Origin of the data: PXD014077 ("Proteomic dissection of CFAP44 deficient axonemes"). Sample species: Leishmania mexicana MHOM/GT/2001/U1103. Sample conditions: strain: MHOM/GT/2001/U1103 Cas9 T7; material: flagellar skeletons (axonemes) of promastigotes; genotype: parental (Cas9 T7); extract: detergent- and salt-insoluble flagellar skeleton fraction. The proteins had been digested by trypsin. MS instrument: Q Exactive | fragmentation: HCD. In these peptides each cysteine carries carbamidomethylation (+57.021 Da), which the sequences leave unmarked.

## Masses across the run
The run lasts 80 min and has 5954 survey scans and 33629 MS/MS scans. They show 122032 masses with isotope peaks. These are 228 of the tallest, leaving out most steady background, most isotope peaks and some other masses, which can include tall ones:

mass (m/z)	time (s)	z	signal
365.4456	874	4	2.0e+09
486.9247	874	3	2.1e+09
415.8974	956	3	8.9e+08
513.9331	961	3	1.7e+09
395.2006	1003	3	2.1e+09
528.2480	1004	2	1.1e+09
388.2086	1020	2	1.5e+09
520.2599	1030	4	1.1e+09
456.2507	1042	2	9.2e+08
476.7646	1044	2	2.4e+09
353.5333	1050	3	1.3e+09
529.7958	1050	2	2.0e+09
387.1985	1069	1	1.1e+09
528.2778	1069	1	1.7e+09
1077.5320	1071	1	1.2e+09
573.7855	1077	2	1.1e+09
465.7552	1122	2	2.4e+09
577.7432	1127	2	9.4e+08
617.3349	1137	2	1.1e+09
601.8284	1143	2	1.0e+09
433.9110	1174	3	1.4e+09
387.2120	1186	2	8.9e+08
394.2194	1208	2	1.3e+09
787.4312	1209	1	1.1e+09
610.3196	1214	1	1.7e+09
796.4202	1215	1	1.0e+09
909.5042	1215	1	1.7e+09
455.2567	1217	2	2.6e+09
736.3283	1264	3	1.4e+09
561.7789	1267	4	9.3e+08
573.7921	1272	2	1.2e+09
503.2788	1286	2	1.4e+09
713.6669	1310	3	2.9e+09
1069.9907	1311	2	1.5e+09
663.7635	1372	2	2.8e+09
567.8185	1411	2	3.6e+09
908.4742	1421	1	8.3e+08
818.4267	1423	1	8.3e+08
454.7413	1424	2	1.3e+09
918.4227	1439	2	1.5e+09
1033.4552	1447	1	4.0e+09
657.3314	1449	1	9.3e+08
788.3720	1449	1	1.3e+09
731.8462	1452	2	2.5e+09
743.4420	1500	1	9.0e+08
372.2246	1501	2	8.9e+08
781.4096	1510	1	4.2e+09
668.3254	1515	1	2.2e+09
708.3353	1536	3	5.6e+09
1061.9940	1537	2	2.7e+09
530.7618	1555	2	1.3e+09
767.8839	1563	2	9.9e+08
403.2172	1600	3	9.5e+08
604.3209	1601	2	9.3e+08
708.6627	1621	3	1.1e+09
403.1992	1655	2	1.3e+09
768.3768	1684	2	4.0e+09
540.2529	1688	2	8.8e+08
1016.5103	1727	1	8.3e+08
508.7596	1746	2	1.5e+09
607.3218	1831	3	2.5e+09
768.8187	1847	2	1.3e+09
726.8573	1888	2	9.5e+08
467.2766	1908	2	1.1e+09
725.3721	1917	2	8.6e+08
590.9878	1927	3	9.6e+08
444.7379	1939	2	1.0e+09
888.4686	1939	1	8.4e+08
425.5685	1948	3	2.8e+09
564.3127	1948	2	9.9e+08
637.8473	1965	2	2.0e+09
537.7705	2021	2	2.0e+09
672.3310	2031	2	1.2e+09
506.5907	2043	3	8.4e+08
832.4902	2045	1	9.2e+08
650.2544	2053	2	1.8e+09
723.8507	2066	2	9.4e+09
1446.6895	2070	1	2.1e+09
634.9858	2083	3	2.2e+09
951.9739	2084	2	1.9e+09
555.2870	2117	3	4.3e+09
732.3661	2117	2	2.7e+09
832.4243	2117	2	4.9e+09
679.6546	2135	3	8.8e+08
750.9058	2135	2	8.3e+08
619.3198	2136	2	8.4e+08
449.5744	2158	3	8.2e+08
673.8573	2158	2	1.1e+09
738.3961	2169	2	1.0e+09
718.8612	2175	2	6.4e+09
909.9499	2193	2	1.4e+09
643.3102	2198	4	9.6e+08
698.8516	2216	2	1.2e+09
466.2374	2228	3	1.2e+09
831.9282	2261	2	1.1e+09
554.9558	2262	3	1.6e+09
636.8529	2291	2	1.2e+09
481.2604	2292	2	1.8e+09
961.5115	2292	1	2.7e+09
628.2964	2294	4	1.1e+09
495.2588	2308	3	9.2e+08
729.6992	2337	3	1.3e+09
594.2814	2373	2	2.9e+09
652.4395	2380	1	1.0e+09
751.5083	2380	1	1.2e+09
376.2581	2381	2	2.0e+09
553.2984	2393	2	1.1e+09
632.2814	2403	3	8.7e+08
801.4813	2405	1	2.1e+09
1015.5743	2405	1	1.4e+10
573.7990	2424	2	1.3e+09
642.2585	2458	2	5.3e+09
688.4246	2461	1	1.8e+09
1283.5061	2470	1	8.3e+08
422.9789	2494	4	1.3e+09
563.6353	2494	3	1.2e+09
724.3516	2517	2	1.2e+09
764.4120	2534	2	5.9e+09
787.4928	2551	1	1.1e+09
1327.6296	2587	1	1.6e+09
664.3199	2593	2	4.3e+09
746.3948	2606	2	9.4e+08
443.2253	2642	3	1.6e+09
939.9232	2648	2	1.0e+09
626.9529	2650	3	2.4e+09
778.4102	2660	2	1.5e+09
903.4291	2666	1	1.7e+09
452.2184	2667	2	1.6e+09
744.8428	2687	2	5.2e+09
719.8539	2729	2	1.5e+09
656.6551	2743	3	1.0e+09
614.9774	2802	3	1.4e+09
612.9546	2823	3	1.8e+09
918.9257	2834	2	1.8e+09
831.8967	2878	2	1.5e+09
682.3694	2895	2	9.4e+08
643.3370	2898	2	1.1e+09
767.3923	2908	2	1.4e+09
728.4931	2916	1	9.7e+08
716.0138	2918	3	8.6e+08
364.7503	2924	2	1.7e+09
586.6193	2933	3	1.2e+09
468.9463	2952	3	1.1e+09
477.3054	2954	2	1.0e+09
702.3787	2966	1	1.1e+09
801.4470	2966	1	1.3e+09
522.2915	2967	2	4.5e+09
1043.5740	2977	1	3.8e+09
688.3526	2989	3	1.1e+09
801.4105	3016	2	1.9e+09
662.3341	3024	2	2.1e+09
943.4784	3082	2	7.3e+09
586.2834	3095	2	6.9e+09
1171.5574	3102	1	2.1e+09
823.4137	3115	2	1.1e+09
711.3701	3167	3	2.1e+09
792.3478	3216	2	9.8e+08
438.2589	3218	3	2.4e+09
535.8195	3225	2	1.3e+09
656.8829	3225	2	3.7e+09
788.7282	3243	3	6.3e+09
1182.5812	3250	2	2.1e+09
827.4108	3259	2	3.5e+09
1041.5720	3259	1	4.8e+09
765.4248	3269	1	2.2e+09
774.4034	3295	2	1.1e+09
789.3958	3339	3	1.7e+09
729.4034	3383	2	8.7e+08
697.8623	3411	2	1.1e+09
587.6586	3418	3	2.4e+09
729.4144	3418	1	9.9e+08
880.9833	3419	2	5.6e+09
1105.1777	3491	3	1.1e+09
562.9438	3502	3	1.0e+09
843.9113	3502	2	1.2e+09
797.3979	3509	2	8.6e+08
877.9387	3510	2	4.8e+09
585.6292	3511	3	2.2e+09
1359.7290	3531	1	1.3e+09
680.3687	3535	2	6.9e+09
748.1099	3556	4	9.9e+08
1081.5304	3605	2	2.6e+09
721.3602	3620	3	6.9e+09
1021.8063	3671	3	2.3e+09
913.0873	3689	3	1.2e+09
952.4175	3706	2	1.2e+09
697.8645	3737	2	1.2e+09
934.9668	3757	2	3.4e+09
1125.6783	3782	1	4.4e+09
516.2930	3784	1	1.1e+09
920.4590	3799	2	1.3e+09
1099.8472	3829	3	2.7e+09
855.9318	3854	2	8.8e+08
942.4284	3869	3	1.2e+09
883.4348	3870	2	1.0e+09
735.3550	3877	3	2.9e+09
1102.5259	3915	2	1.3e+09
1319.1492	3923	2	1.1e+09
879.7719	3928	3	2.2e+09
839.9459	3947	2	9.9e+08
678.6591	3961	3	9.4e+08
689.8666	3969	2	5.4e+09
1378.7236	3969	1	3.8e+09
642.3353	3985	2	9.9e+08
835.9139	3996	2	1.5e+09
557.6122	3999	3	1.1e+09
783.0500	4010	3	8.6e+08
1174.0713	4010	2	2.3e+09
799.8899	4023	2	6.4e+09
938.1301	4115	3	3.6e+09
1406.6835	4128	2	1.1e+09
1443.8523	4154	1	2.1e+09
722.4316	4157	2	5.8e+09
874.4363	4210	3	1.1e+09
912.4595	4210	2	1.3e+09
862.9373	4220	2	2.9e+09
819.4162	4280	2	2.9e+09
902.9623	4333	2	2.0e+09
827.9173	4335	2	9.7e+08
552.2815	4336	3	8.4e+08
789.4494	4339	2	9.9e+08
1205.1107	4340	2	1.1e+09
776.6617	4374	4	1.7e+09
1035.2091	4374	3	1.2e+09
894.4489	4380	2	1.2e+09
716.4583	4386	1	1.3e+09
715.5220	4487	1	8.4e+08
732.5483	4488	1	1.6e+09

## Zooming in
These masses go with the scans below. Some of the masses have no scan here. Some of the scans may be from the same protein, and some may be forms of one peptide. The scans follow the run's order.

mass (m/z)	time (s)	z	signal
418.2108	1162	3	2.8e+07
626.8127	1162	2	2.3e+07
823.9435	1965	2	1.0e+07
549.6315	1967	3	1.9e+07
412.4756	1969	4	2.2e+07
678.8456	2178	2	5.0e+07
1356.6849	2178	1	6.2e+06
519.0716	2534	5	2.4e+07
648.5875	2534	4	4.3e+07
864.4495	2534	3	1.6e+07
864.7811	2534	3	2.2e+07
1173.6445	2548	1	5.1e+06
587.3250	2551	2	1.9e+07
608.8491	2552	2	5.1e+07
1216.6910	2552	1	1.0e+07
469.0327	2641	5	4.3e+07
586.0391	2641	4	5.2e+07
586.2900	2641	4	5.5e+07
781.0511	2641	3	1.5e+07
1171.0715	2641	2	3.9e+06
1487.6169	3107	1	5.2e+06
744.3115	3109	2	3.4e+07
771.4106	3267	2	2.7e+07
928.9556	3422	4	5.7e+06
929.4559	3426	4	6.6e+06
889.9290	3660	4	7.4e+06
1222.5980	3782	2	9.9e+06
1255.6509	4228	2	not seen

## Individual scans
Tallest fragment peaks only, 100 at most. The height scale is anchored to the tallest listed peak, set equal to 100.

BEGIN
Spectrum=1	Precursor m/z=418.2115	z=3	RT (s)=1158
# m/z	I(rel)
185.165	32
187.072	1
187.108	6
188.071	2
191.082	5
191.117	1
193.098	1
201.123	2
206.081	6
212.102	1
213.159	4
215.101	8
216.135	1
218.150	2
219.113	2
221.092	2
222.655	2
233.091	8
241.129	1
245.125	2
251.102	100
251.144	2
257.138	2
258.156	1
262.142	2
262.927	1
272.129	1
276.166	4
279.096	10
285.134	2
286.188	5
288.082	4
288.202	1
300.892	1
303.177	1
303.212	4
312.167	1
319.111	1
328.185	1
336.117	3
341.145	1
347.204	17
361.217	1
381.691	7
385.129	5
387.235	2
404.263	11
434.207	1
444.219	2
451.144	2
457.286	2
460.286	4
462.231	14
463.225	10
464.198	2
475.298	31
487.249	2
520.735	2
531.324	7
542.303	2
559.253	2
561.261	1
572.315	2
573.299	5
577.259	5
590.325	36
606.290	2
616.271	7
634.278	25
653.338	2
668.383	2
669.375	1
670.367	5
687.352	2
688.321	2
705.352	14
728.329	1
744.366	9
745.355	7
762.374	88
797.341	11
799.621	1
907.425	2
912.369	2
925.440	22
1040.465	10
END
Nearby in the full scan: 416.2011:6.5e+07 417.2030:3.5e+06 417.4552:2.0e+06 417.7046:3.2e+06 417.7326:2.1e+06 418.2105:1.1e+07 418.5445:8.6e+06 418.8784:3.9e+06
What each peak is:
mz,ion
303.212,y2 +RK
404.263,y3 +T
475.298,y4 +A
590.325,y5 +D
705.352,y6 +D
762.374,y7 +G
381.691,y7^2+
925.440,y8 +Y
463.225,y8^2+
1040.465,y9 +D
520.735,y9^2+
213.159,b2 +IV
328.185,b3 +D
286.188,y2-NH3
387.235,y3-NH3
457.286,y4-H2O
572.315,y5-H2O
573.299,y5-NH3
688.321,y6-NH3
744.366,y7-H2O
907.425,y8-H2O
561.261,y10-H2O^2+
185.165,a2
187.072,int(DA)
187.108,int(VD-CO)
193.098,int(YG-CO)
215.101,int(VD)
221.092,int(YG)
251.102,int(DY-CO)
258.156,int(TR)
279.096,int(DY)
288.082,int(GDD)
336.117,int(DYG)
444.219,int(DATR)
451.144,int(DYGD)
First choice: IVDYGDDATRK
Estimated confidence: near certain
Other contenders: none
Source protein: Nucleoside diphosphate kinase (LMXM_34_3870, E9B6R5)

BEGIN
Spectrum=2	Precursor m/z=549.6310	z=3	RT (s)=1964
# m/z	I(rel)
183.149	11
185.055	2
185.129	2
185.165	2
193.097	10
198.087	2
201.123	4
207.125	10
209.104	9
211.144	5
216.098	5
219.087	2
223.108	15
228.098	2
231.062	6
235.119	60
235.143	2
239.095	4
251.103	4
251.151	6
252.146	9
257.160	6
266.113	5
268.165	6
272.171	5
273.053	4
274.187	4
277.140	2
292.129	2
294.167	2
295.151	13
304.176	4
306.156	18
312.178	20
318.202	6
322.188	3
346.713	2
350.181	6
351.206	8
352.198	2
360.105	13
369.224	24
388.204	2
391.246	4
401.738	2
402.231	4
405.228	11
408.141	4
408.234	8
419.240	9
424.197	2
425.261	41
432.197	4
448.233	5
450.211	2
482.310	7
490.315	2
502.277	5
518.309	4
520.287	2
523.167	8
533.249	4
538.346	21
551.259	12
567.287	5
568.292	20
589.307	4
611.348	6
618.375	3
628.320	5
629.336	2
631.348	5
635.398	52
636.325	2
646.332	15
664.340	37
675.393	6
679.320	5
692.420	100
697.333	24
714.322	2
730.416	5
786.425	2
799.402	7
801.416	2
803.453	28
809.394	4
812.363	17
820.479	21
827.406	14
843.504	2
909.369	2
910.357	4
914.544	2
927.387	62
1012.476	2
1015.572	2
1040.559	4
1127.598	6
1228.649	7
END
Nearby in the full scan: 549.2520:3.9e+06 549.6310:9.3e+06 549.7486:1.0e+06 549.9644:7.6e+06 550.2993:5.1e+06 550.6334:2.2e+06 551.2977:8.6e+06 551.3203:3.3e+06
What each peak is:
mz,ion
312.178,y2 +HR
425.261,y3 +L
538.346,y4 +I
635.398,y5 +P
318.202,y5^2+
692.420,y6 +G
346.713,y6^2+
820.479,y7 +Q
1040.559,y9 +GY
1127.598,y10 +S
1228.649,y11 +T
235.119,b2 +PH
306.156,b3 +A
419.240,b4 +I
520.287,b5 +T
664.340,b7 +SG
827.406,b8 +Y
1012.476,b10 +QG
294.167,y2-H2O
295.151,y2-NH3
408.234,y3-NH3
618.375,y5-NH3
675.393,y6-NH3
803.453,y7-NH3
402.231,y7-NH3^2+
502.277,b5-H2O
589.307,b6-H2O
646.332,b7-H2O
809.394,b8-H2O
207.125,a2
391.246,a4
183.149,int(PI-CO)
185.129,int(AI)
209.104,int(HA)
211.144,int(PI)
251.151,int(LH)
268.165,int(GPI)
292.129,int(YQ)
322.188,int(HAI)
First choice: PHAITSGYQGPILHR
Estimated confidence: near certain
Other contenders: none
Source protein: Nucleoside diphosphate kinase (LMXM_34_3870, E9B6R5)

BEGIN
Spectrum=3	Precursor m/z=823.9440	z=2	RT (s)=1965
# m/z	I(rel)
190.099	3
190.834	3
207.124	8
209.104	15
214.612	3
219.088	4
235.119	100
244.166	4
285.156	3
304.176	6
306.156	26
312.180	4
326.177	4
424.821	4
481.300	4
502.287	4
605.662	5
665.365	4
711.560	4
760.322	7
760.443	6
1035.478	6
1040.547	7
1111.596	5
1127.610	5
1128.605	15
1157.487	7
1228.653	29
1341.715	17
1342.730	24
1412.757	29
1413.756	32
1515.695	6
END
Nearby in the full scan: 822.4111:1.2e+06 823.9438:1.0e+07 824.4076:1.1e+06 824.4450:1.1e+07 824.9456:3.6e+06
Same neutral mass as scan 2, in a different charge state and at about the same time. The peaks in common include that scan's b2, b3, y2, y9, y10 and y11.
What each peak is:
mz,ion
312.180,y2 +HR
1040.547,y9
1127.610,y10 +S
1228.653,y11 +T
1341.715,y12 +I
1412.757,y13 +A
235.119,b2 +PH
306.156,b3 +A
207.124,a2
209.104,int(HA)
1342.730,y12 isotope
1413.756,y13 isotope
First choice: PHAITSGYQGPILHR
Estimated confidence: very likely
Other contenders: none
Source protein: Nucleoside diphosphate kinase (LMXM_34_3870, E9B6R5)

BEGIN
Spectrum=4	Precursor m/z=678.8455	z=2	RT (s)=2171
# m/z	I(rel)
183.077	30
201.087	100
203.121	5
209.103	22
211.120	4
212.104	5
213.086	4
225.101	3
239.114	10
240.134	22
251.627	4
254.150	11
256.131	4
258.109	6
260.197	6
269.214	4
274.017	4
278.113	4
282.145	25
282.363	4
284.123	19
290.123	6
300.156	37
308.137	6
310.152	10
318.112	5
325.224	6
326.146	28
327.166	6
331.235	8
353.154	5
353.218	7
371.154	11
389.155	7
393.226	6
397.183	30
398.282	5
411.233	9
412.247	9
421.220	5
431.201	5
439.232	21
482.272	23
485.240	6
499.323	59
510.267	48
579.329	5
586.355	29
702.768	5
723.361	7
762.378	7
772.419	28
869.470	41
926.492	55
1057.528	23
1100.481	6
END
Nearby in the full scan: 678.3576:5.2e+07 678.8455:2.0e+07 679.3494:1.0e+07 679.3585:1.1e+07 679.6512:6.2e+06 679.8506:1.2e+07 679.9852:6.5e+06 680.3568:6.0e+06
What each peak is:
mz,ion
260.197,y2 +LK
331.235,y3 +A
499.323,y5 +PA
586.355,y6 +S
772.419,y8 +GE
869.470,y9 +P
926.492,y10 +G
1057.528,y11 +M
201.087,b2 +EA
300.156,b3 +V
183.077,b2-H2O
282.145,b3-H2O
212.104,int(GPG)
240.134,int(PAA)
256.131,int(SPA)
284.123,int(PGE)
327.166,int(SPAA)
353.218,int(PAAL)
371.154,int(PGES)
First choice: EAVMGPGESPAALK
Estimated confidence: near certain
Other contenders: none
Source protein: Nucleoside diphosphate kinase (LMXM_34_3870, E9B6R5)

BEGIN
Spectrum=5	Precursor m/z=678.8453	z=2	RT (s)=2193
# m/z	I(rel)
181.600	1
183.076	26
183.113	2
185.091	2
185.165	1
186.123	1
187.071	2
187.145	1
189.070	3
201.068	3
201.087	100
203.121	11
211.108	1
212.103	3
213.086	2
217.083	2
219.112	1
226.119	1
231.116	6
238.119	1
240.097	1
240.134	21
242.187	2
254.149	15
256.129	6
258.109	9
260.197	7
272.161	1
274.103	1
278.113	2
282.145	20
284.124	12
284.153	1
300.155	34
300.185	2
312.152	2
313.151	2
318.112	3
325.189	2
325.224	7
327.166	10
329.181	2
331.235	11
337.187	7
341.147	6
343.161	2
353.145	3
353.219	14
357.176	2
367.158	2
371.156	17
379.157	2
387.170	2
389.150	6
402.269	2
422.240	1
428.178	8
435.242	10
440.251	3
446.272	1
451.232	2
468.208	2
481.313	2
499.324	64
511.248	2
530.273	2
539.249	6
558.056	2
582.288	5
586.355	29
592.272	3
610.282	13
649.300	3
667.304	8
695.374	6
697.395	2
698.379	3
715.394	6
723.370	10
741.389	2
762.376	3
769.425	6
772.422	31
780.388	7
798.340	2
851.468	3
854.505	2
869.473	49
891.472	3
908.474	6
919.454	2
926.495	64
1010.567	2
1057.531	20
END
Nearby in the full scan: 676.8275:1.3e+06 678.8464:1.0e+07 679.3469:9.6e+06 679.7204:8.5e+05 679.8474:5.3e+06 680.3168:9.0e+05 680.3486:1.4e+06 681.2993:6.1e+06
The same precursor as scan 4 and at about the same time. Recurring here: that scan's y2, y3, y5, y6, y8, y9, y10 and y11.
What each peak is:
mz,ion
260.197,y2 +LK
331.235,y3 +A
402.269,y4 +A
499.324,y5 +P
586.355,y6 +S
715.394,y7 +E
772.422,y8 +G
869.473,y9 +P
435.242,y9^2+
926.495,y10 +G
1057.531,y11 +M
201.087,b2 +EA
300.155,b3 +V
242.187,y2-H2O
697.395,y7-H2O
698.379,y7-NH3
851.468,y9-H2O
908.474,y10-H2O
183.076,b2-H2O
282.145,b3-H2O
272.161,a3
185.091,int(SP)
187.071,int(GE)
189.070,int(MG)
203.121,int(VM-CO)
212.103,int(GPG)
217.083,int(ES)
231.116,int(VM)
238.119,int(SPA-H2O)
240.134,int(PAA)
256.129,int(SPA)
274.103,int(GES)
284.124,int(PGE)
327.166,int(SPAA)
341.147,int(GPGE)
353.219,int(PAAL)
371.156,int(PGES)
468.208,int(PGESP)
539.249,int(PGESPA)
First choice: EAVMGPGESPAALK
Estimated confidence: near certain
Other contenders: none
Source protein: Nucleoside diphosphate kinase (LMXM_34_3870, E9B6R5)

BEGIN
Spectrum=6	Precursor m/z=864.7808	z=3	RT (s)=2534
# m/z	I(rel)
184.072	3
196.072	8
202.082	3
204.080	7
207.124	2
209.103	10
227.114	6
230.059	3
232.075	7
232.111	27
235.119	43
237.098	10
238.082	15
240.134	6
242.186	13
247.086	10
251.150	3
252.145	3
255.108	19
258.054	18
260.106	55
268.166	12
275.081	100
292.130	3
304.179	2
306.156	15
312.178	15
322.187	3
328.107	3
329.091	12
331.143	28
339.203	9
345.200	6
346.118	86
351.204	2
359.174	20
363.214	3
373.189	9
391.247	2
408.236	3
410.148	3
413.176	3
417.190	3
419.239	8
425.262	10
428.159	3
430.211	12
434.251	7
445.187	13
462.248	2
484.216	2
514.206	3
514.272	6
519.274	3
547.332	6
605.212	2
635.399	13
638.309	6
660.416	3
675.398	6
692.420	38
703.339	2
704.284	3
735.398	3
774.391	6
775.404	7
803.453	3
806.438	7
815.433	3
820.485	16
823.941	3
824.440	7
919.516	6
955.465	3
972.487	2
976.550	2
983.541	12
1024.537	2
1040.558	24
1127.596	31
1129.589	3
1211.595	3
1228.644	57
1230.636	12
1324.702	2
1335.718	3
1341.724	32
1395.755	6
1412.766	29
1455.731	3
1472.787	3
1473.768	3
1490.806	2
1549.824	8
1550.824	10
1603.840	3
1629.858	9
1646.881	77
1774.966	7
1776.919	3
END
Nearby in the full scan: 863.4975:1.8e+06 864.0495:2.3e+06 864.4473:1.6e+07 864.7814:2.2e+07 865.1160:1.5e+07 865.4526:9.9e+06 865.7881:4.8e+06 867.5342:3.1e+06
What each peak is:
mz,ion
312.178,y2 +HR
425.262,y3 +L
635.399,y5 +PI
692.420,y6 +G
820.485,y7 +Q
983.541,y8 +Y
1040.558,y9 +G
1127.596,y10 +S
1228.644,y11 +T
1341.724,y12 +I
1412.766,y13 +A
1549.824,y14 +H
1646.881,y15 +P
823.941,y15^2+
1774.966,y16 +K
275.081,b2 +NC
346.118,b3 +A
445.187,b4 +V
605.212,b5 +C
704.284,b6 +V
408.236,y3-NH3
675.398,y6-NH3
803.453,y7-NH3
1324.702,y12-NH3
1629.858,y15-NH3
815.433,y15-NH3^2+
1230.636,y22-NH3^2+
258.054,b2-NH3
328.107,b3-H2O
329.091,b3-NH3
428.159,b4-NH3
247.086,a2
417.190,a4
204.080,int(CA-CO)
207.124,int(PH-CO)
209.103,int(HA)
232.075,int(CA)
232.111,int(VC-CO)
235.119,int(PH)
242.186,int(IK)
251.150,int(LH)
260.106,int(VC)
268.166,int(GPI)
292.130,int(YQ)
306.156,int(PHA)
322.187,int(HAI)
331.143,int(CAV)
359.174,int(VCV)
363.214,int(KPH)
373.189,int(CVI)
419.239,int(PHAI)
430.211,int(AVCV)
434.251,int(KPHA)
824.440,y15^2+ isotope
1550.824,y14 isotope
First choice: NCAVCVIKPHAITSGYQGPILHR at M+1
Estimated confidence: near certain
Other contenders: none
Source protein: Nucleoside diphosphate kinase (LMXM_34_3870, E9B6R5)

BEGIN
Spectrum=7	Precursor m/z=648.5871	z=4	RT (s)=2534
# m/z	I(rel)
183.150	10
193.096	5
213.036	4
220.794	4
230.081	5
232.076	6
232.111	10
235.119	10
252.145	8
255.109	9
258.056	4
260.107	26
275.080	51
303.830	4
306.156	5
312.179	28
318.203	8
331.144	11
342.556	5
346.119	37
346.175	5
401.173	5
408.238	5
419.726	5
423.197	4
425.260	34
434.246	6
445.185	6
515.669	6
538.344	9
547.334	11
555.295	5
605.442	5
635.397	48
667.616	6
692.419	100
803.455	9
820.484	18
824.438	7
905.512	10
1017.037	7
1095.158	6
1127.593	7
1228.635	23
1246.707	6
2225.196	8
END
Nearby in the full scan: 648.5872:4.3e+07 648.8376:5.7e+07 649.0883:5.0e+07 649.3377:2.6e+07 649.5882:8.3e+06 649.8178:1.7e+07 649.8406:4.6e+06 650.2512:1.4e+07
Compared with scan 3, the neutral mass is about 944.45 Da heavier. Recurring here: scan 3's y2, y10 and y11.
What each peak is:
mz,ion
312.179,y2 +HR
425.260,y3 +L
538.344,y4 +I
635.397,y5 +P
318.203,y5^2+
692.419,y6 +G
820.484,y7 +Q
1127.593,y10 +SGY
1228.635,y11 +T
275.080,b2 +NC
346.119,b3 +A
445.185,b4 +V
408.238,y3-NH3
803.455,y7-NH3
555.295,y10-H2O^2+
258.056,b2-NH3
232.076,int(CA)
232.111,int(VC-CO)
235.119,int(PH)
260.107,int(VC)
306.156,int(PHA)
331.144,int(CAV)
First choice: NCAVCVIKPHAITSGYQGPILHR
Estimated confidence: near certain
Other contenders: none
Source protein: Nucleoside diphosphate kinase (LMXM_34_3870, E9B6R5)

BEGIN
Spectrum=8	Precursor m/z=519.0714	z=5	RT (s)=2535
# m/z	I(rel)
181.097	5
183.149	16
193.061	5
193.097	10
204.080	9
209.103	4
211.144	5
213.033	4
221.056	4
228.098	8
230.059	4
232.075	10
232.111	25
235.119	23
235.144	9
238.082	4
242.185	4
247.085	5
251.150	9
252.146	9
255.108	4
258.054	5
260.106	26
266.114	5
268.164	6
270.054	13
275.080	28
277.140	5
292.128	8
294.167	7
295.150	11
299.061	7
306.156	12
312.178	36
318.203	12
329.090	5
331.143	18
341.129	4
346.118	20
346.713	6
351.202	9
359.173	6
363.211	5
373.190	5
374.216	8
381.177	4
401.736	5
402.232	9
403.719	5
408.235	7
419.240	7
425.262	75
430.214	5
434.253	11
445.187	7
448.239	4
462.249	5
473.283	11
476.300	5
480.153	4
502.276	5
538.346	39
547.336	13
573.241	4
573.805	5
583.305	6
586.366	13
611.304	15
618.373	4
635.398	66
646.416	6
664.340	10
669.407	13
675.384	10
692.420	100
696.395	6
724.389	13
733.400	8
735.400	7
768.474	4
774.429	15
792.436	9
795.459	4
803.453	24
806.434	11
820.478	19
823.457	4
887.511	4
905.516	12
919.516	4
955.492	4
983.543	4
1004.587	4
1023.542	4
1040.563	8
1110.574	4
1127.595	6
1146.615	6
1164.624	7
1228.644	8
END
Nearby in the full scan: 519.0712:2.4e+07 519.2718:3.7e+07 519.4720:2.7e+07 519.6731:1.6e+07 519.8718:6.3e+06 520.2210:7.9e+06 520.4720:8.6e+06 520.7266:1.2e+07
The same neutral mass as scan 7, in a different charge state and at about the same time. Shared peaks include scan 7's y3, y4, y5, y5^2+, y6, y7, y10 and y11.
What each peak is:
mz,ion
312.178,y2 +HR
425.262,y3 +L
538.346,y4 +I
635.398,y5 +P
318.203,y5^2+
692.420,y6 +G
346.713,y6^2+
820.478,y7 +Q
983.543,y8 +Y
1040.563,y9 +G
1127.595,y10 +S
1228.644,y11 +T
275.080,b2 +NC
346.118,b3 +A
445.187,b4 +V
294.167,y2-H2O
295.150,y2-NH3
408.235,y3-NH3
618.373,y5-NH3
803.453,y7-NH3
402.232,y7-NH3^2+
1023.542,y9-NH3
1110.574,y10-NH3
258.054,b2-NH3
329.090,b3-NH3
247.085,a2
183.149,int(PI-CO)
204.080,int(CA-CO)
209.103,int(HA)
211.144,int(PI)
232.075,int(CA)
232.111,int(VC-CO)
235.119,int(PH)
242.185,int(IK)
251.150,int(LH)
260.106,int(VC)
268.164,int(GPI)
292.128,int(YQ)
306.156,int(PHA)
331.143,int(CAV)
359.173,int(VCV)
363.211,int(KPH)
373.190,int(CVI)
419.240,int(PHAI)
430.214,int(AVCV)
434.253,int(KPHA)
476.300,int(IKPH)
First choice: NCAVCVIKPHAITSGYQGPILHR
Estimated confidence: near certain
Other contenders: none
Source protein: Nucleoside diphosphate kinase (LMXM_34_3870, E9B6R5)

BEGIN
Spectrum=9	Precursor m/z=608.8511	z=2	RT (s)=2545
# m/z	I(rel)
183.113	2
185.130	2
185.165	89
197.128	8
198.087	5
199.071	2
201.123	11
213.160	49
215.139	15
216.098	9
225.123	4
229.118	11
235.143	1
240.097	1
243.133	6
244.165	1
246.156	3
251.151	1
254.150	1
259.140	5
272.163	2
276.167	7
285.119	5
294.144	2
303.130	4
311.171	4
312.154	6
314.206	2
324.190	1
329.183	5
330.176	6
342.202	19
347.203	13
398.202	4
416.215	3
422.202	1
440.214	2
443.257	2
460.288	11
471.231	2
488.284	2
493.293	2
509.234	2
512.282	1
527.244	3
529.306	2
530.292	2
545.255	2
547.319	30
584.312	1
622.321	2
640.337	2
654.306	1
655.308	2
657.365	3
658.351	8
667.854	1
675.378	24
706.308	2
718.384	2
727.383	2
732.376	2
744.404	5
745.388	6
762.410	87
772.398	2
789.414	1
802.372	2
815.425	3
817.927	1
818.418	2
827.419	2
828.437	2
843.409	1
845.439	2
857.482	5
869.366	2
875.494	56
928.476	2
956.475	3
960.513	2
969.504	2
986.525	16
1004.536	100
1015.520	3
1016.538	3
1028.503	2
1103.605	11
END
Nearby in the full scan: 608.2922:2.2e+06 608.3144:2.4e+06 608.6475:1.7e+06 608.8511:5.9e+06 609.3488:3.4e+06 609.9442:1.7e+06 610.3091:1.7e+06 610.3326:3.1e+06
What each peak is:
mz,ion
276.167,y2 +TR
347.203,y3 +A
460.288,y4 +L
547.319,y5 +S
675.378,y6 +Q
762.410,y7 +S
875.494,y8 +L
1004.536,y9 +E
1103.605,y10 +V
213.160,b2 +LV
342.202,b3 +E
259.140,y2-NH3
330.176,y3-NH3
443.257,y4-NH3
529.306,y5-H2O
530.292,y5-NH3
657.365,y6-H2O
658.351,y6-NH3
744.404,y7-H2O
745.388,y7-NH3
857.482,y8-H2O
986.525,y9-H2O
324.190,b3-H2O
185.165,a2
314.206,a3
183.113,int(LS-H2O)
185.130,int(LA)
198.087,int(SQ-H2O)
201.123,int(LS)
215.139,int(EL-CO)
216.098,int(SQ)
225.123,int(EL-H2O)
229.118,int(VE)
243.133,int(EL)
285.119,int(SQS-H2O)
303.130,int(SQS)
311.171,int(LSQ-H2O)
329.183,int(LSQ)
416.215,int(LSQS)
First choice: LVELSQSLATR
Estimated confidence: near certain
Other contenders: none
Source protein: Nucleoside diphosphate kinase (LMXM_34_3870, E9B6R5)

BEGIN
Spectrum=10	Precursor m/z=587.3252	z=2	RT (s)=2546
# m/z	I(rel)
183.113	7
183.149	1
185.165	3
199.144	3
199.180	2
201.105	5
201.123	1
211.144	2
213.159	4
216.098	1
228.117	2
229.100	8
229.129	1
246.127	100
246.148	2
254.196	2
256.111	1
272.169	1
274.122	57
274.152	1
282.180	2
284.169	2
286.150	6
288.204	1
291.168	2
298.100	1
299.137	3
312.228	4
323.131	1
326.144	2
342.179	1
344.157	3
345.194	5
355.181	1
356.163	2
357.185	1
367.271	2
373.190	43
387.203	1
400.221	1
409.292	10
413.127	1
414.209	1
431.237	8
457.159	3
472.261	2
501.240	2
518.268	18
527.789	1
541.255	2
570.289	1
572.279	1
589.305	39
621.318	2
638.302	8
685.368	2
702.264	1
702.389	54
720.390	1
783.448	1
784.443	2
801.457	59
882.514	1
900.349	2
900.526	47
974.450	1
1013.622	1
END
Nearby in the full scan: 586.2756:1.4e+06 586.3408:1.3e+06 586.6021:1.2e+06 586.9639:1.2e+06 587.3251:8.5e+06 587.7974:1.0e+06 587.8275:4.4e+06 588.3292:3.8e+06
What each peak is:
mz,ion
431.237,y5
518.268,y6 +S
589.305,y7 +A
702.389,y8 +L
801.457,y9 +V
900.526,y10 +V
274.122,b2 +CL
373.190,b3 +V
472.261,b4 +V
229.129,y2-NH3
286.150,y3-NH3
357.185,y4-NH3
414.209,y5-NH3
501.240,y6-NH3
572.279,y7-NH3
685.368,y8-NH3
783.448,y9-H2O
882.514,y10-H2O
256.111,b2-H2O
355.181,b3-H2O
246.127,a2
345.194,a3
185.165,int(LV-CO)
199.144,int(VV)
213.159,int(LV)
216.098,int(ASG)
312.228,int(LVV)
First choice: CLVVLASGAGAR
Estimated confidence: near certain
Other contenders: none
Source protein: Nucleoside diphosphate kinase (LMXM_34_3870, E9B6R5)

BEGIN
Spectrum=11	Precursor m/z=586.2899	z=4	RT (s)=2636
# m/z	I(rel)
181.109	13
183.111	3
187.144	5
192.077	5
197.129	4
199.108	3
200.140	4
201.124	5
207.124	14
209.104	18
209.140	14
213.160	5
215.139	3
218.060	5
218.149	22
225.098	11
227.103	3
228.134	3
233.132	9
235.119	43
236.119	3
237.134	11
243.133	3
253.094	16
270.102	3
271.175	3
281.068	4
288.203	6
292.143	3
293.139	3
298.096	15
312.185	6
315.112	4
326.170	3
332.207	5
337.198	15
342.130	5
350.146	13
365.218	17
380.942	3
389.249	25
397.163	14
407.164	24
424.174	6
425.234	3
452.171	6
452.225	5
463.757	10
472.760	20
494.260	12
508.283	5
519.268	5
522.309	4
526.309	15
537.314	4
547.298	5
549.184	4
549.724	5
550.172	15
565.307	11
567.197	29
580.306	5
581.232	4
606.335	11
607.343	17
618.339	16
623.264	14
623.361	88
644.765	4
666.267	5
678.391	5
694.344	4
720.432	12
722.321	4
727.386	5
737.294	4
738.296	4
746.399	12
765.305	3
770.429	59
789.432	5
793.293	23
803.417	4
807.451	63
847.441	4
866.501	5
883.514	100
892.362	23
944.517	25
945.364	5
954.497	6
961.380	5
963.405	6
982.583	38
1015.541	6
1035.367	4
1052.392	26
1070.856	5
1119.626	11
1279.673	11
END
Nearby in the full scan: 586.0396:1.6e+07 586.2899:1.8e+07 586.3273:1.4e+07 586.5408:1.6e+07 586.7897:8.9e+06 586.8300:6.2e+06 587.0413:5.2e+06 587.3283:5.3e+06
What each peak is:
mz,ion
288.203,y2 +LR
389.249,y3 +T
526.309,y4 +H
623.361,y5 +P
312.185,y5^2+
770.429,y6 +F
883.514,y7 +L
982.583,y8 +V
1279.673,y10 +CH
737.294,b7
963.405,b9 +PE
271.175,y2-NH3
606.335,y5-NH3
315.112,int(CGP)
326.170,int(PEV)
342.130,int(DPE)
350.146,int(PHD)
397.163,int(VCH)
407.164,int(GPHD)
452.171,int(CGPH)
623.264,int(PEVCH)
607.343,y5-NH3 isotope
738.296,b7 isotope
First choice: AVCGPHDPEVCHVLFPHTLR at M+1
Estimated confidence: near certain
Other contenders: none
Source protein: Nucleoside diphosphate kinase (LMXM_34_3870, E9B6R5)

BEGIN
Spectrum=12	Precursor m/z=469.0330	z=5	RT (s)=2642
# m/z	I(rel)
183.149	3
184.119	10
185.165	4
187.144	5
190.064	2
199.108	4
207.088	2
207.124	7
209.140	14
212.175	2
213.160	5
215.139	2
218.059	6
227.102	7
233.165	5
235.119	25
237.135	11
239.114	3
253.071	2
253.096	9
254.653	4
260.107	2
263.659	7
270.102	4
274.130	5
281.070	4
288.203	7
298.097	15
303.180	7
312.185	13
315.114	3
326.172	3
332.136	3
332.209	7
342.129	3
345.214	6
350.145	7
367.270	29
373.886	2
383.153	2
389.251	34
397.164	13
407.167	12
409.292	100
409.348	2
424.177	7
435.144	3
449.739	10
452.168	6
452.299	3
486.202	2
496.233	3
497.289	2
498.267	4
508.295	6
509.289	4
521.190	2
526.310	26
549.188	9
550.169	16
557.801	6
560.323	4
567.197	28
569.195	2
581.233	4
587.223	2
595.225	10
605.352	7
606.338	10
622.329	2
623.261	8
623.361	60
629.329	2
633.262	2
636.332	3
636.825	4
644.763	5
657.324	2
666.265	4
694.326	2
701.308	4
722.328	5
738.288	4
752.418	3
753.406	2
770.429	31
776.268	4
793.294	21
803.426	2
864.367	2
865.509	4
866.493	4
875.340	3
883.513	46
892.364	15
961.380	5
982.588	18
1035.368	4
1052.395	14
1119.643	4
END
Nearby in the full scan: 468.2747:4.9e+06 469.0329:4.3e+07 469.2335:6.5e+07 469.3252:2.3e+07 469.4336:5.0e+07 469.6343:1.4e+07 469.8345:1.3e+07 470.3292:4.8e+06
What each peak is:
mz,ion
288.203,y2 +LR
389.251,y3 +T
526.310,y4 +H
263.659,y4^2+
623.361,y5 +P
312.185,y5^2+
770.429,y6 +F
883.513,y7 +L
982.588,y8 +V
1119.643,y9 +H
560.323,y9^2+
373.886,y9^3+
508.295,y4-H2O
254.653,y4-H2O^2+
605.352,y5-H2O
606.338,y5-NH3
303.180,y5-H2O^2+
752.418,y6-H2O
753.406,y6-NH3
865.509,y7-H2O
866.493,y7-NH3
315.114,int(CGP)
326.172,int(PEV)
342.129,int(DPE)
350.145,int(PHD)
397.164,int(VCH)
407.167,int(GPHD)
452.168,int(CGPH)
486.202,int(PEVC)
496.233,int(VCHV)
497.289,int(HVLF)
623.261,int(PEVCH)
722.328,int(PEVCHV)
First choice: AVCGPHDPEVCHVLFPHTLR
Estimated confidence: very likely
Other contenders: none
Source protein: Nucleoside diphosphate kinase (LMXM_34_3870, E9B6R5)

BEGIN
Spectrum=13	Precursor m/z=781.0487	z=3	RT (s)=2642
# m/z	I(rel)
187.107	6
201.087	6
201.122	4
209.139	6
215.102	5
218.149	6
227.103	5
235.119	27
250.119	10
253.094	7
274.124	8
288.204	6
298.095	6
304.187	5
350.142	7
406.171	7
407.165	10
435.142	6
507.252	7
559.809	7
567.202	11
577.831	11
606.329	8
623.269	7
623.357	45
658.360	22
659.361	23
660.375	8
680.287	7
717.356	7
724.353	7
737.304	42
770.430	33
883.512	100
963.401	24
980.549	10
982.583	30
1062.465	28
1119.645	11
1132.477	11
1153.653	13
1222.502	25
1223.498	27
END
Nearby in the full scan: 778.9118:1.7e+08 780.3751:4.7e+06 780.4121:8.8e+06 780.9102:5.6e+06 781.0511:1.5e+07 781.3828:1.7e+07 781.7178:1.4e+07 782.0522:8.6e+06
The same neutral mass as scan 12, at another charge and at about the same time. The peaks in common include scan 12's y2, y5, y6, y7, y8 and y9.
What each peak is:
mz,ion
288.204,y2 +LR
623.357,y5 +PHT
770.430,y6 +F
883.512,y7 +L
982.583,y8 +V
1119.645,y9 +H
737.304,b7
963.401,b9 +PE
1062.465,b10 +V
1222.502,b11 +C
680.287,b12^2+ +H
606.329,y5-NH3
227.103,int(PE)
235.119,int(PH)
253.094,int(HD)
298.095,int(CH)
407.165,int(GPHD)
1223.498,b11 isotope
First choice: AVCGPHDPEVCHVLFPHTLR
Estimated confidence: very likely
Other contenders: none
Source protein: Nucleoside diphosphate kinase (LMXM_34_3870, E9B6R5)

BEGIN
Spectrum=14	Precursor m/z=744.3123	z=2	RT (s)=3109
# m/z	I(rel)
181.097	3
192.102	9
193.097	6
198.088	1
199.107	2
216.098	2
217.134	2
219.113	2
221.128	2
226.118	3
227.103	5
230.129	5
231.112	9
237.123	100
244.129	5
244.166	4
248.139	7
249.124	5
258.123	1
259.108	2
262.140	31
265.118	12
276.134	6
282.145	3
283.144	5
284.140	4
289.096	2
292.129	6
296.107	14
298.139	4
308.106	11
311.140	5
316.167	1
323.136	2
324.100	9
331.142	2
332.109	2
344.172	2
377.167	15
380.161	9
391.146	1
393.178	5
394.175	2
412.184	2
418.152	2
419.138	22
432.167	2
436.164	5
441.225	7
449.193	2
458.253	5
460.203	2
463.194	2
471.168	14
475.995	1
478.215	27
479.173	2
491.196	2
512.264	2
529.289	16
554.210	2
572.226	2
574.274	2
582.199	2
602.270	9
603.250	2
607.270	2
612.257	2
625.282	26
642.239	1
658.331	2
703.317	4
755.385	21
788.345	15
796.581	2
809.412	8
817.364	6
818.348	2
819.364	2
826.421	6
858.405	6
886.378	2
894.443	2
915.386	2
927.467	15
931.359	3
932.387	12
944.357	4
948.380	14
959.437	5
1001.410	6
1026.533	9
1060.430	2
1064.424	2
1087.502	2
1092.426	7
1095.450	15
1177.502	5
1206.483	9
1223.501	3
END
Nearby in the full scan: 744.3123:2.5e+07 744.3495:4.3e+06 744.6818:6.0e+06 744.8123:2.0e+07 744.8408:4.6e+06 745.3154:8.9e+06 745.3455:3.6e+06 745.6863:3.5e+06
What each peak is:
mz,ion
262.140,y2 +DK
377.167,y3 +D
478.215,y4 +T
625.282,y5 +F
788.345,y6 +Y
948.380,y7 +C
1095.450,y8 +F
1223.501,y9 +Q
612.257,y9^2+
265.118,b2 +TY
393.178,b3 +Q
244.129,y2-H2O
460.203,y4-H2O
607.270,y5-H2O
931.359,y7-NH3
1206.483,y9-NH3
603.250,y9-H2O^2+
237.123,a2
221.128,int(FT-CO)
231.112,int(FT-H2O)
248.139,int(QF-CO)
249.124,int(FT)
276.134,int(QF)
283.144,int(YF-CO)
292.129,int(YQ)
296.107,int(CY-CO)
308.106,int(FC)
311.140,int(YF)
324.100,int(CY)
332.109,int(TDD)
394.175,int(YFT-H2O)
412.184,int(YFT)
436.164,int(QFC)
471.168,int(FCY)
First choice: TYQFCYFTDDK
Estimated confidence: near certain
Other contenders: none
Source protein: Nucleoside diphosphate kinase (LMXM_34_3870, E9B6R5)

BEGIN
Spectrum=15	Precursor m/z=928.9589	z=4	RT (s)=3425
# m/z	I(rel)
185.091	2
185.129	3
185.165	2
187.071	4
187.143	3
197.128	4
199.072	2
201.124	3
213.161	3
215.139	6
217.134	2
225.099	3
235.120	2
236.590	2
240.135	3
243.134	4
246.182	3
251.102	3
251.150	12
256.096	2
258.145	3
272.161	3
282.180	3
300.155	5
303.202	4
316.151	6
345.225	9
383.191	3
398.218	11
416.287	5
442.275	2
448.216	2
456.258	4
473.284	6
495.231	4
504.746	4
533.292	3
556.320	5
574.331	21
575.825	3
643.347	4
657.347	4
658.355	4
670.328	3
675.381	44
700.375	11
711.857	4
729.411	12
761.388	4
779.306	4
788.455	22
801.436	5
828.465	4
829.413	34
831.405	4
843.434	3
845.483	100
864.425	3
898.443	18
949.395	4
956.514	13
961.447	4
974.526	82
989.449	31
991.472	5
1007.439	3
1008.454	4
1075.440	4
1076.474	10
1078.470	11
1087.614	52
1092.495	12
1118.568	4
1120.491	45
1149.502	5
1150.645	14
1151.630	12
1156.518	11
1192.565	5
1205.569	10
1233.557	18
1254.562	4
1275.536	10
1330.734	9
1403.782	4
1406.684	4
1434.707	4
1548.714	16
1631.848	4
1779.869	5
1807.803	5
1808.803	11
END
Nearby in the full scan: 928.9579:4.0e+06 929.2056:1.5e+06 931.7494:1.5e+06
What each peak is:
mz,ion
345.225,y3 +GLR
473.284,y4 +Q
574.331,y5 +T
675.381,y6 +T
788.455,y7 +L
845.483,y8 +G
974.526,y9 +E
1087.614,y10 +I
1330.734,y13 +GSV
442.275,b4
556.320,b5 +N
643.347,b6 +S
700.375,b7 +G
829.413,b8 +E
989.449,b9 +C
495.231,b9^2+
1120.491,b10 +M
1233.557,b11 +I
1548.714,b14 +TVD
1807.803,b16 +MQ
456.258,y4-NH3
658.355,y6-NH3
828.465,y8-NH3
956.514,y9-H2O
657.347,y13-NH3^2+
1076.474,b19-NH3^2+
1254.562,b24-H2O^2+
961.447,a9
1092.495,a10
1205.569,a11
185.165,int(VI-CO)
187.071,int(GE)
187.143,int(LT-CO)
197.128,int(LT-H2O)
201.124,int(TV)
213.161,int(VI)
215.139,int(LT)
225.099,int(HS)
243.134,int(IE)
272.161,int(GLT)
300.155,int(IEG)
316.151,int(TVD)
1808.803,b16 isotope
First choice: RLTANSGECMITVDMQHHSAAAGSVIEGLTTQGLR at M+1
Estimated confidence: very likely
Other contenders: RLTANSGECMITVDMQ[Deamidated]HHSAAAGSVIEGLTTQGLR (long shot)
Either deamidation, or the instrument picked a heavier isotope.
Source protein: Nucleoside diphosphate kinase (LMXM_34_3870, E9B6R5)

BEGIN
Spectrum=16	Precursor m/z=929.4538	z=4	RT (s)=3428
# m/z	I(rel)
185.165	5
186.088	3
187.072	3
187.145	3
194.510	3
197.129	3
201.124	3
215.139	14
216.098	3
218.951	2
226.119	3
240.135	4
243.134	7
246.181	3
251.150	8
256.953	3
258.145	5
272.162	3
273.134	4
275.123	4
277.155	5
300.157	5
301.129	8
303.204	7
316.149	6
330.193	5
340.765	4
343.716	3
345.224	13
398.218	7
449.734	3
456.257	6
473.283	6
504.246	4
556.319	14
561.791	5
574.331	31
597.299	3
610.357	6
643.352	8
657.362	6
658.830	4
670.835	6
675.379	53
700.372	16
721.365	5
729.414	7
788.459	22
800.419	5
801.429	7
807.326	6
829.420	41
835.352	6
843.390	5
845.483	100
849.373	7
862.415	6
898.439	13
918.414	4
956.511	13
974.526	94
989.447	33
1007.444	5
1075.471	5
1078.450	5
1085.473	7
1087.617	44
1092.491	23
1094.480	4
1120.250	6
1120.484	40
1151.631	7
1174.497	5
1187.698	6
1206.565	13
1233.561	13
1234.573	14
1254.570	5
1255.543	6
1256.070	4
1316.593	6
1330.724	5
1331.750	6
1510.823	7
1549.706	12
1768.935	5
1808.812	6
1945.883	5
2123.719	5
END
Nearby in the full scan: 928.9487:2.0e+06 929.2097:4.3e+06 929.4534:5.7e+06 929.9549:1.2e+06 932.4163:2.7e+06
What each peak is:
mz,ion
345.224,y3 +GLR
473.283,y4 +Q
574.331,y5 +T
675.379,y6 +T
788.459,y7 +L
845.483,y8 +G
974.526,y9 +E
1087.617,y10 +I
1330.724,y13 +GSV
556.319,b5
643.352,b6 +S
700.372,b7 +G
829.420,b8 +E
989.447,b9 +C
1120.484,b10 +M
1233.561,b11 +I
1808.812,b16
1085.473,b19^2+ +HHS
456.257,y4-NH3
657.362,y6-H2O
956.511,y9-H2O
1316.593,b12-H2O
1255.543,b24-NH3^2+
1092.491,a10
186.088,int(AN)
187.072,int(GE)
187.145,int(LT-CO)
197.129,int(LT-H2O)
201.124,int(TV)
215.139,int(LT)
216.098,int(AGS)
243.134,int(IE)
272.162,int(GLT)
275.123,int(HH)
300.157,int(IEG)
316.149,int(TVD)
1234.573,b11 isotope
First choice: RLTANSGECMITVDMQ[Deamidated]HHSAAAGSVIEGLTTQGLR at M+2
Estimated confidence: likely
Other contenders: RLTANSGECMITVDMQHHSAAAGSVIEGLTTQGLR at M+3 (long shot)
Either deamidation, or the instrument picked a heavier isotope.
Source protein: Nucleoside diphosphate kinase (LMXM_34_3870, E9B6R5)

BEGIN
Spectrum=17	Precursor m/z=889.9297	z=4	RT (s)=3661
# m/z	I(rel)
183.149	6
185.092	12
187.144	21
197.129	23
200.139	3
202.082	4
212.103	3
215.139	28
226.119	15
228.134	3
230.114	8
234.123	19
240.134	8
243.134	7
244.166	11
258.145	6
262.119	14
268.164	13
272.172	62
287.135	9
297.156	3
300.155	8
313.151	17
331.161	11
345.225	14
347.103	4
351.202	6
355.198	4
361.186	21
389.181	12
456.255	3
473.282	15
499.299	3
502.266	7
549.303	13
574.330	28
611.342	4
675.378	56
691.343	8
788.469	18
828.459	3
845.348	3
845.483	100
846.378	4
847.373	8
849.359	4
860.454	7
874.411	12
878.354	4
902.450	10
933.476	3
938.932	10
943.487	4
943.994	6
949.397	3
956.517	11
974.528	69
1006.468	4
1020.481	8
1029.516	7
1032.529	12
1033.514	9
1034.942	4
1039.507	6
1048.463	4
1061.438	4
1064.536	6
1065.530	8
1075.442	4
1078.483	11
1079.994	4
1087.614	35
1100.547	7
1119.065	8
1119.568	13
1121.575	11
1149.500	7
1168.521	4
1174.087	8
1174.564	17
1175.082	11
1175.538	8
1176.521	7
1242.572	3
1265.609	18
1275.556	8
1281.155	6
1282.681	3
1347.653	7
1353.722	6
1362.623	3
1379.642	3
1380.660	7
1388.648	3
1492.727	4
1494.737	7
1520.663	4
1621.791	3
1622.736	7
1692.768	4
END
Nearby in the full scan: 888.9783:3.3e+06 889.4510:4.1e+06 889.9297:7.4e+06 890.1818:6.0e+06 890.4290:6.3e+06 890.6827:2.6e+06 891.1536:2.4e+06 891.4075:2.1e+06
What each peak is:
mz,ion
345.225,y3 +GLR
473.282,y4 +Q
574.330,y5 +T
675.378,y6 +T
788.469,y7 +L
845.483,y8 +G
974.528,y9 +E
1087.614,y10 +I
215.139,b2 +LT
456.255,y4-NH3
828.459,y8-NH3
956.517,y9-H2O
943.994,y19-H2O^2+
197.129,b2-H2O
268.164,b3-H2O
1176.521,b23-H2O^2+
187.144,a2
202.082,int(NS)
212.103,int(TQ-H2O)
230.114,int(TQ)
243.134,int(IE)
287.135,int(TAN)
300.155,int(IEG)
313.151,int(TTQ-H2O)
331.161,int(TTQ)
347.103,int(GEC)
First choice: LTANSGECMITVDMQHHSAAAGSVIEGLTTQGLR at M+1
Estimated confidence: likely
Other contenders: LTAN[Deamidated]SGECMITVDMQHHSAAAGSVIEGLTTQGLR (long shot)
Either deamidation, or the instrument picked a heavier isotope.
Source protein: Nucleoside diphosphate kinase (LMXM_34_3870, E9B6R5)

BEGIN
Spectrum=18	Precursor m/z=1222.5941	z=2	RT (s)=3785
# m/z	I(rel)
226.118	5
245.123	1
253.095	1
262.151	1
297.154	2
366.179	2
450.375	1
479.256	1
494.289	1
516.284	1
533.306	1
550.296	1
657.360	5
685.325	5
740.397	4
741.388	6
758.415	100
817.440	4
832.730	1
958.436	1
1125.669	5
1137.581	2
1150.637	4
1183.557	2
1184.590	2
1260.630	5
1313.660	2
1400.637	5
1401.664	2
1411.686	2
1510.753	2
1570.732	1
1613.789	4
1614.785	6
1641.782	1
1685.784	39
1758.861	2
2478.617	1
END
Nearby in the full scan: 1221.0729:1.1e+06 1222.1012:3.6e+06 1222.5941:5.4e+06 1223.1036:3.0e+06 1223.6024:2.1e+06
What each peak is:
mz,ion
262.151,y2 +SR
533.306,y5 +ASL
758.415,y7 +PQ
1183.557,y10 +YFD
1411.686,y12 +VE
1510.753,y13 +V
1758.861,y15 +TF
685.325,b6
1260.630,b11
1570.732,b13 +YF
1685.784,b14 +D
245.123,y2-NH3
516.284,y5-NH3
740.397,y7-H2O
741.388,y7-NH3
226.118,int(PQ)
297.154,int(PQA)
First choice: VGEQRDTFVVEYFDPQASLSR at M+1
Estimated confidence: very likely
Other contenders: none
Source protein: Nucleoside diphosphate kinase (LMXM_34_3870, E9B6R5)

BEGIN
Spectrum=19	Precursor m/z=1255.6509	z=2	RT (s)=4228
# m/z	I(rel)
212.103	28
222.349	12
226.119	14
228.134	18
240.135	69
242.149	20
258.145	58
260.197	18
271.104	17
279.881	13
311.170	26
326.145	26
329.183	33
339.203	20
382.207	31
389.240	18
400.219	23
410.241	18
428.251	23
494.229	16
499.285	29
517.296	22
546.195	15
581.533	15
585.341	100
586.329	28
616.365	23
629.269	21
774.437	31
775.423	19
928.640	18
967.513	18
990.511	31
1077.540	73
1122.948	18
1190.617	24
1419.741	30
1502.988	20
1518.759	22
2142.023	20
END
What each peak is:
mz,ion
260.197,y2 +LK
389.240,y3 +E
517.296,y4 +Q
616.365,y5 +V
774.437,y7 +SA
990.511,y9 +SE
1077.540,y10 +S
1190.617,y11 +I
1419.741,y13 +TQ
258.145,b3 +VAS
428.251,b5 +VA
499.285,b6 +A
586.329,b7 +S
240.135,b3-H2O
339.203,b4-H2O
410.241,b5-H2O
228.134,int(VQ)
242.149,int(QI)
311.170,int(VTQ-H2O)
329.183,int(VTQ)
400.219,int(AVTQ)
First choice: VASVAASFSTAVTQISSESAVQELK
Estimated confidence: near certain
Other contenders: none
Source protein: Nucleoside diphosphate kinase (LMXM_34_3870, E9B6R5)

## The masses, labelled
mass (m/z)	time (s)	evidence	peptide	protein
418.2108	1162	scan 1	IVDYGDDATRK	Nucleoside diphosphate kinase (E9B6R5)
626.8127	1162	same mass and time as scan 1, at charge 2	IVDYGDDATRK	Nucleoside diphosphate kinase (E9B6R5)
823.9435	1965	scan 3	PHAITSGYQGPILHR	Nucleoside diphosphate kinase (E9B6R5)
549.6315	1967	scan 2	PHAITSGYQGPILHR	Nucleoside diphosphate kinase (E9B6R5)
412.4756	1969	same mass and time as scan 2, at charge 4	PHAITSGYQGPILHR	Nucleoside diphosphate kinase (E9B6R5)
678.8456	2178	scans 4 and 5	EAVMGPGESPAALK	Nucleoside diphosphate kinase (E9B6R5)
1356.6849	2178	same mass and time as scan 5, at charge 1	EAVMGPGESPAALK	Nucleoside diphosphate kinase (E9B6R5)
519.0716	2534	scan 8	NCAVCVIKPHAITSGYQGPILHR	Nucleoside diphosphate kinase (E9B6R5)
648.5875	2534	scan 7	NCAVCVIKPHAITSGYQGPILHR	Nucleoside diphosphate kinase (E9B6R5)
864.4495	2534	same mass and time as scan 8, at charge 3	NCAVCVIKPHAITSGYQGPILHR	Nucleoside diphosphate kinase (E9B6R5)
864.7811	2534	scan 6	NCAVCVIKPHAITSGYQGPILHR at M+1	Nucleoside diphosphate kinase (E9B6R5)
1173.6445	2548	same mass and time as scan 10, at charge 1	CLVVLASGAGAR	Nucleoside diphosphate kinase (E9B6R5)
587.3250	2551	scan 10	CLVVLASGAGAR	Nucleoside diphosphate kinase (E9B6R5)
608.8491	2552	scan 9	LVELSQSLATR	Nucleoside diphosphate kinase (E9B6R5)
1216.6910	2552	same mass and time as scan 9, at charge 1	LVELSQSLATR	Nucleoside diphosphate kinase (E9B6R5)
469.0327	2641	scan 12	AVCGPHDPEVCHVLFPHTLR	Nucleoside diphosphate kinase (E9B6R5)
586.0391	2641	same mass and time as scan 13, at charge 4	AVCGPHDPEVCHVLFPHTLR	Nucleoside diphosphate kinase (E9B6R5)
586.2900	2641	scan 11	AVCGPHDPEVCHVLFPHTLR at M+1	Nucleoside diphosphate kinase (E9B6R5)
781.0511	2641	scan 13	AVCGPHDPEVCHVLFPHTLR	Nucleoside diphosphate kinase (E9B6R5)
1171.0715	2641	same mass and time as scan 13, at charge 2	AVCGPHDPEVCHVLFPHTLR	Nucleoside diphosphate kinase (E9B6R5)
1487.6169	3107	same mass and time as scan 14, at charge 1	TYQFCYFTDDK	Nucleoside diphosphate kinase (E9B6R5)
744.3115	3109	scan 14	TYQFCYFTDDK	Nucleoside diphosphate kinase (E9B6R5)
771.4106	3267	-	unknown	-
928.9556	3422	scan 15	RLTANSGECMITVDMQHHSAAAGSVIEGLTTQGLR at M+1	Nucleoside diphosphate kinase (E9B6R5)
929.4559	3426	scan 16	RLTANSGECMITVDMQ[Deamidated]HHSAAAGSVIEGLTTQGLR at M+2 (uncertain)	Nucleoside diphosphate kinase (E9B6R5)
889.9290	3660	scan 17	LTANSGECMITVDMQHHSAAAGSVIEGLTTQGLR at M+1 (uncertain)	Nucleoside diphosphate kinase (E9B6R5)
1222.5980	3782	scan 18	VGEQRDTFVVEYFDPQASLSR at M+1	Nucleoside diphosphate kinase (E9B6R5)
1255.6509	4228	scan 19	VASVAASFSTAVTQISSESAVQELK	Nucleoside diphosphate kinase (E9B6R5)

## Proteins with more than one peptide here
- Scans 1, 2, 3, 4, 5, 6, 7, 8, 9, 10, 11, 12, 13, 14, 15, 16, 17, 18 and 19: 12 peptides of Nucleoside diphosphate kinase (LMXM_34_3870, E9B6R5). These scans cover residues 2-33, 75-120, 126-136, 144-155, 158-219 and 282-301 of its 337 residues.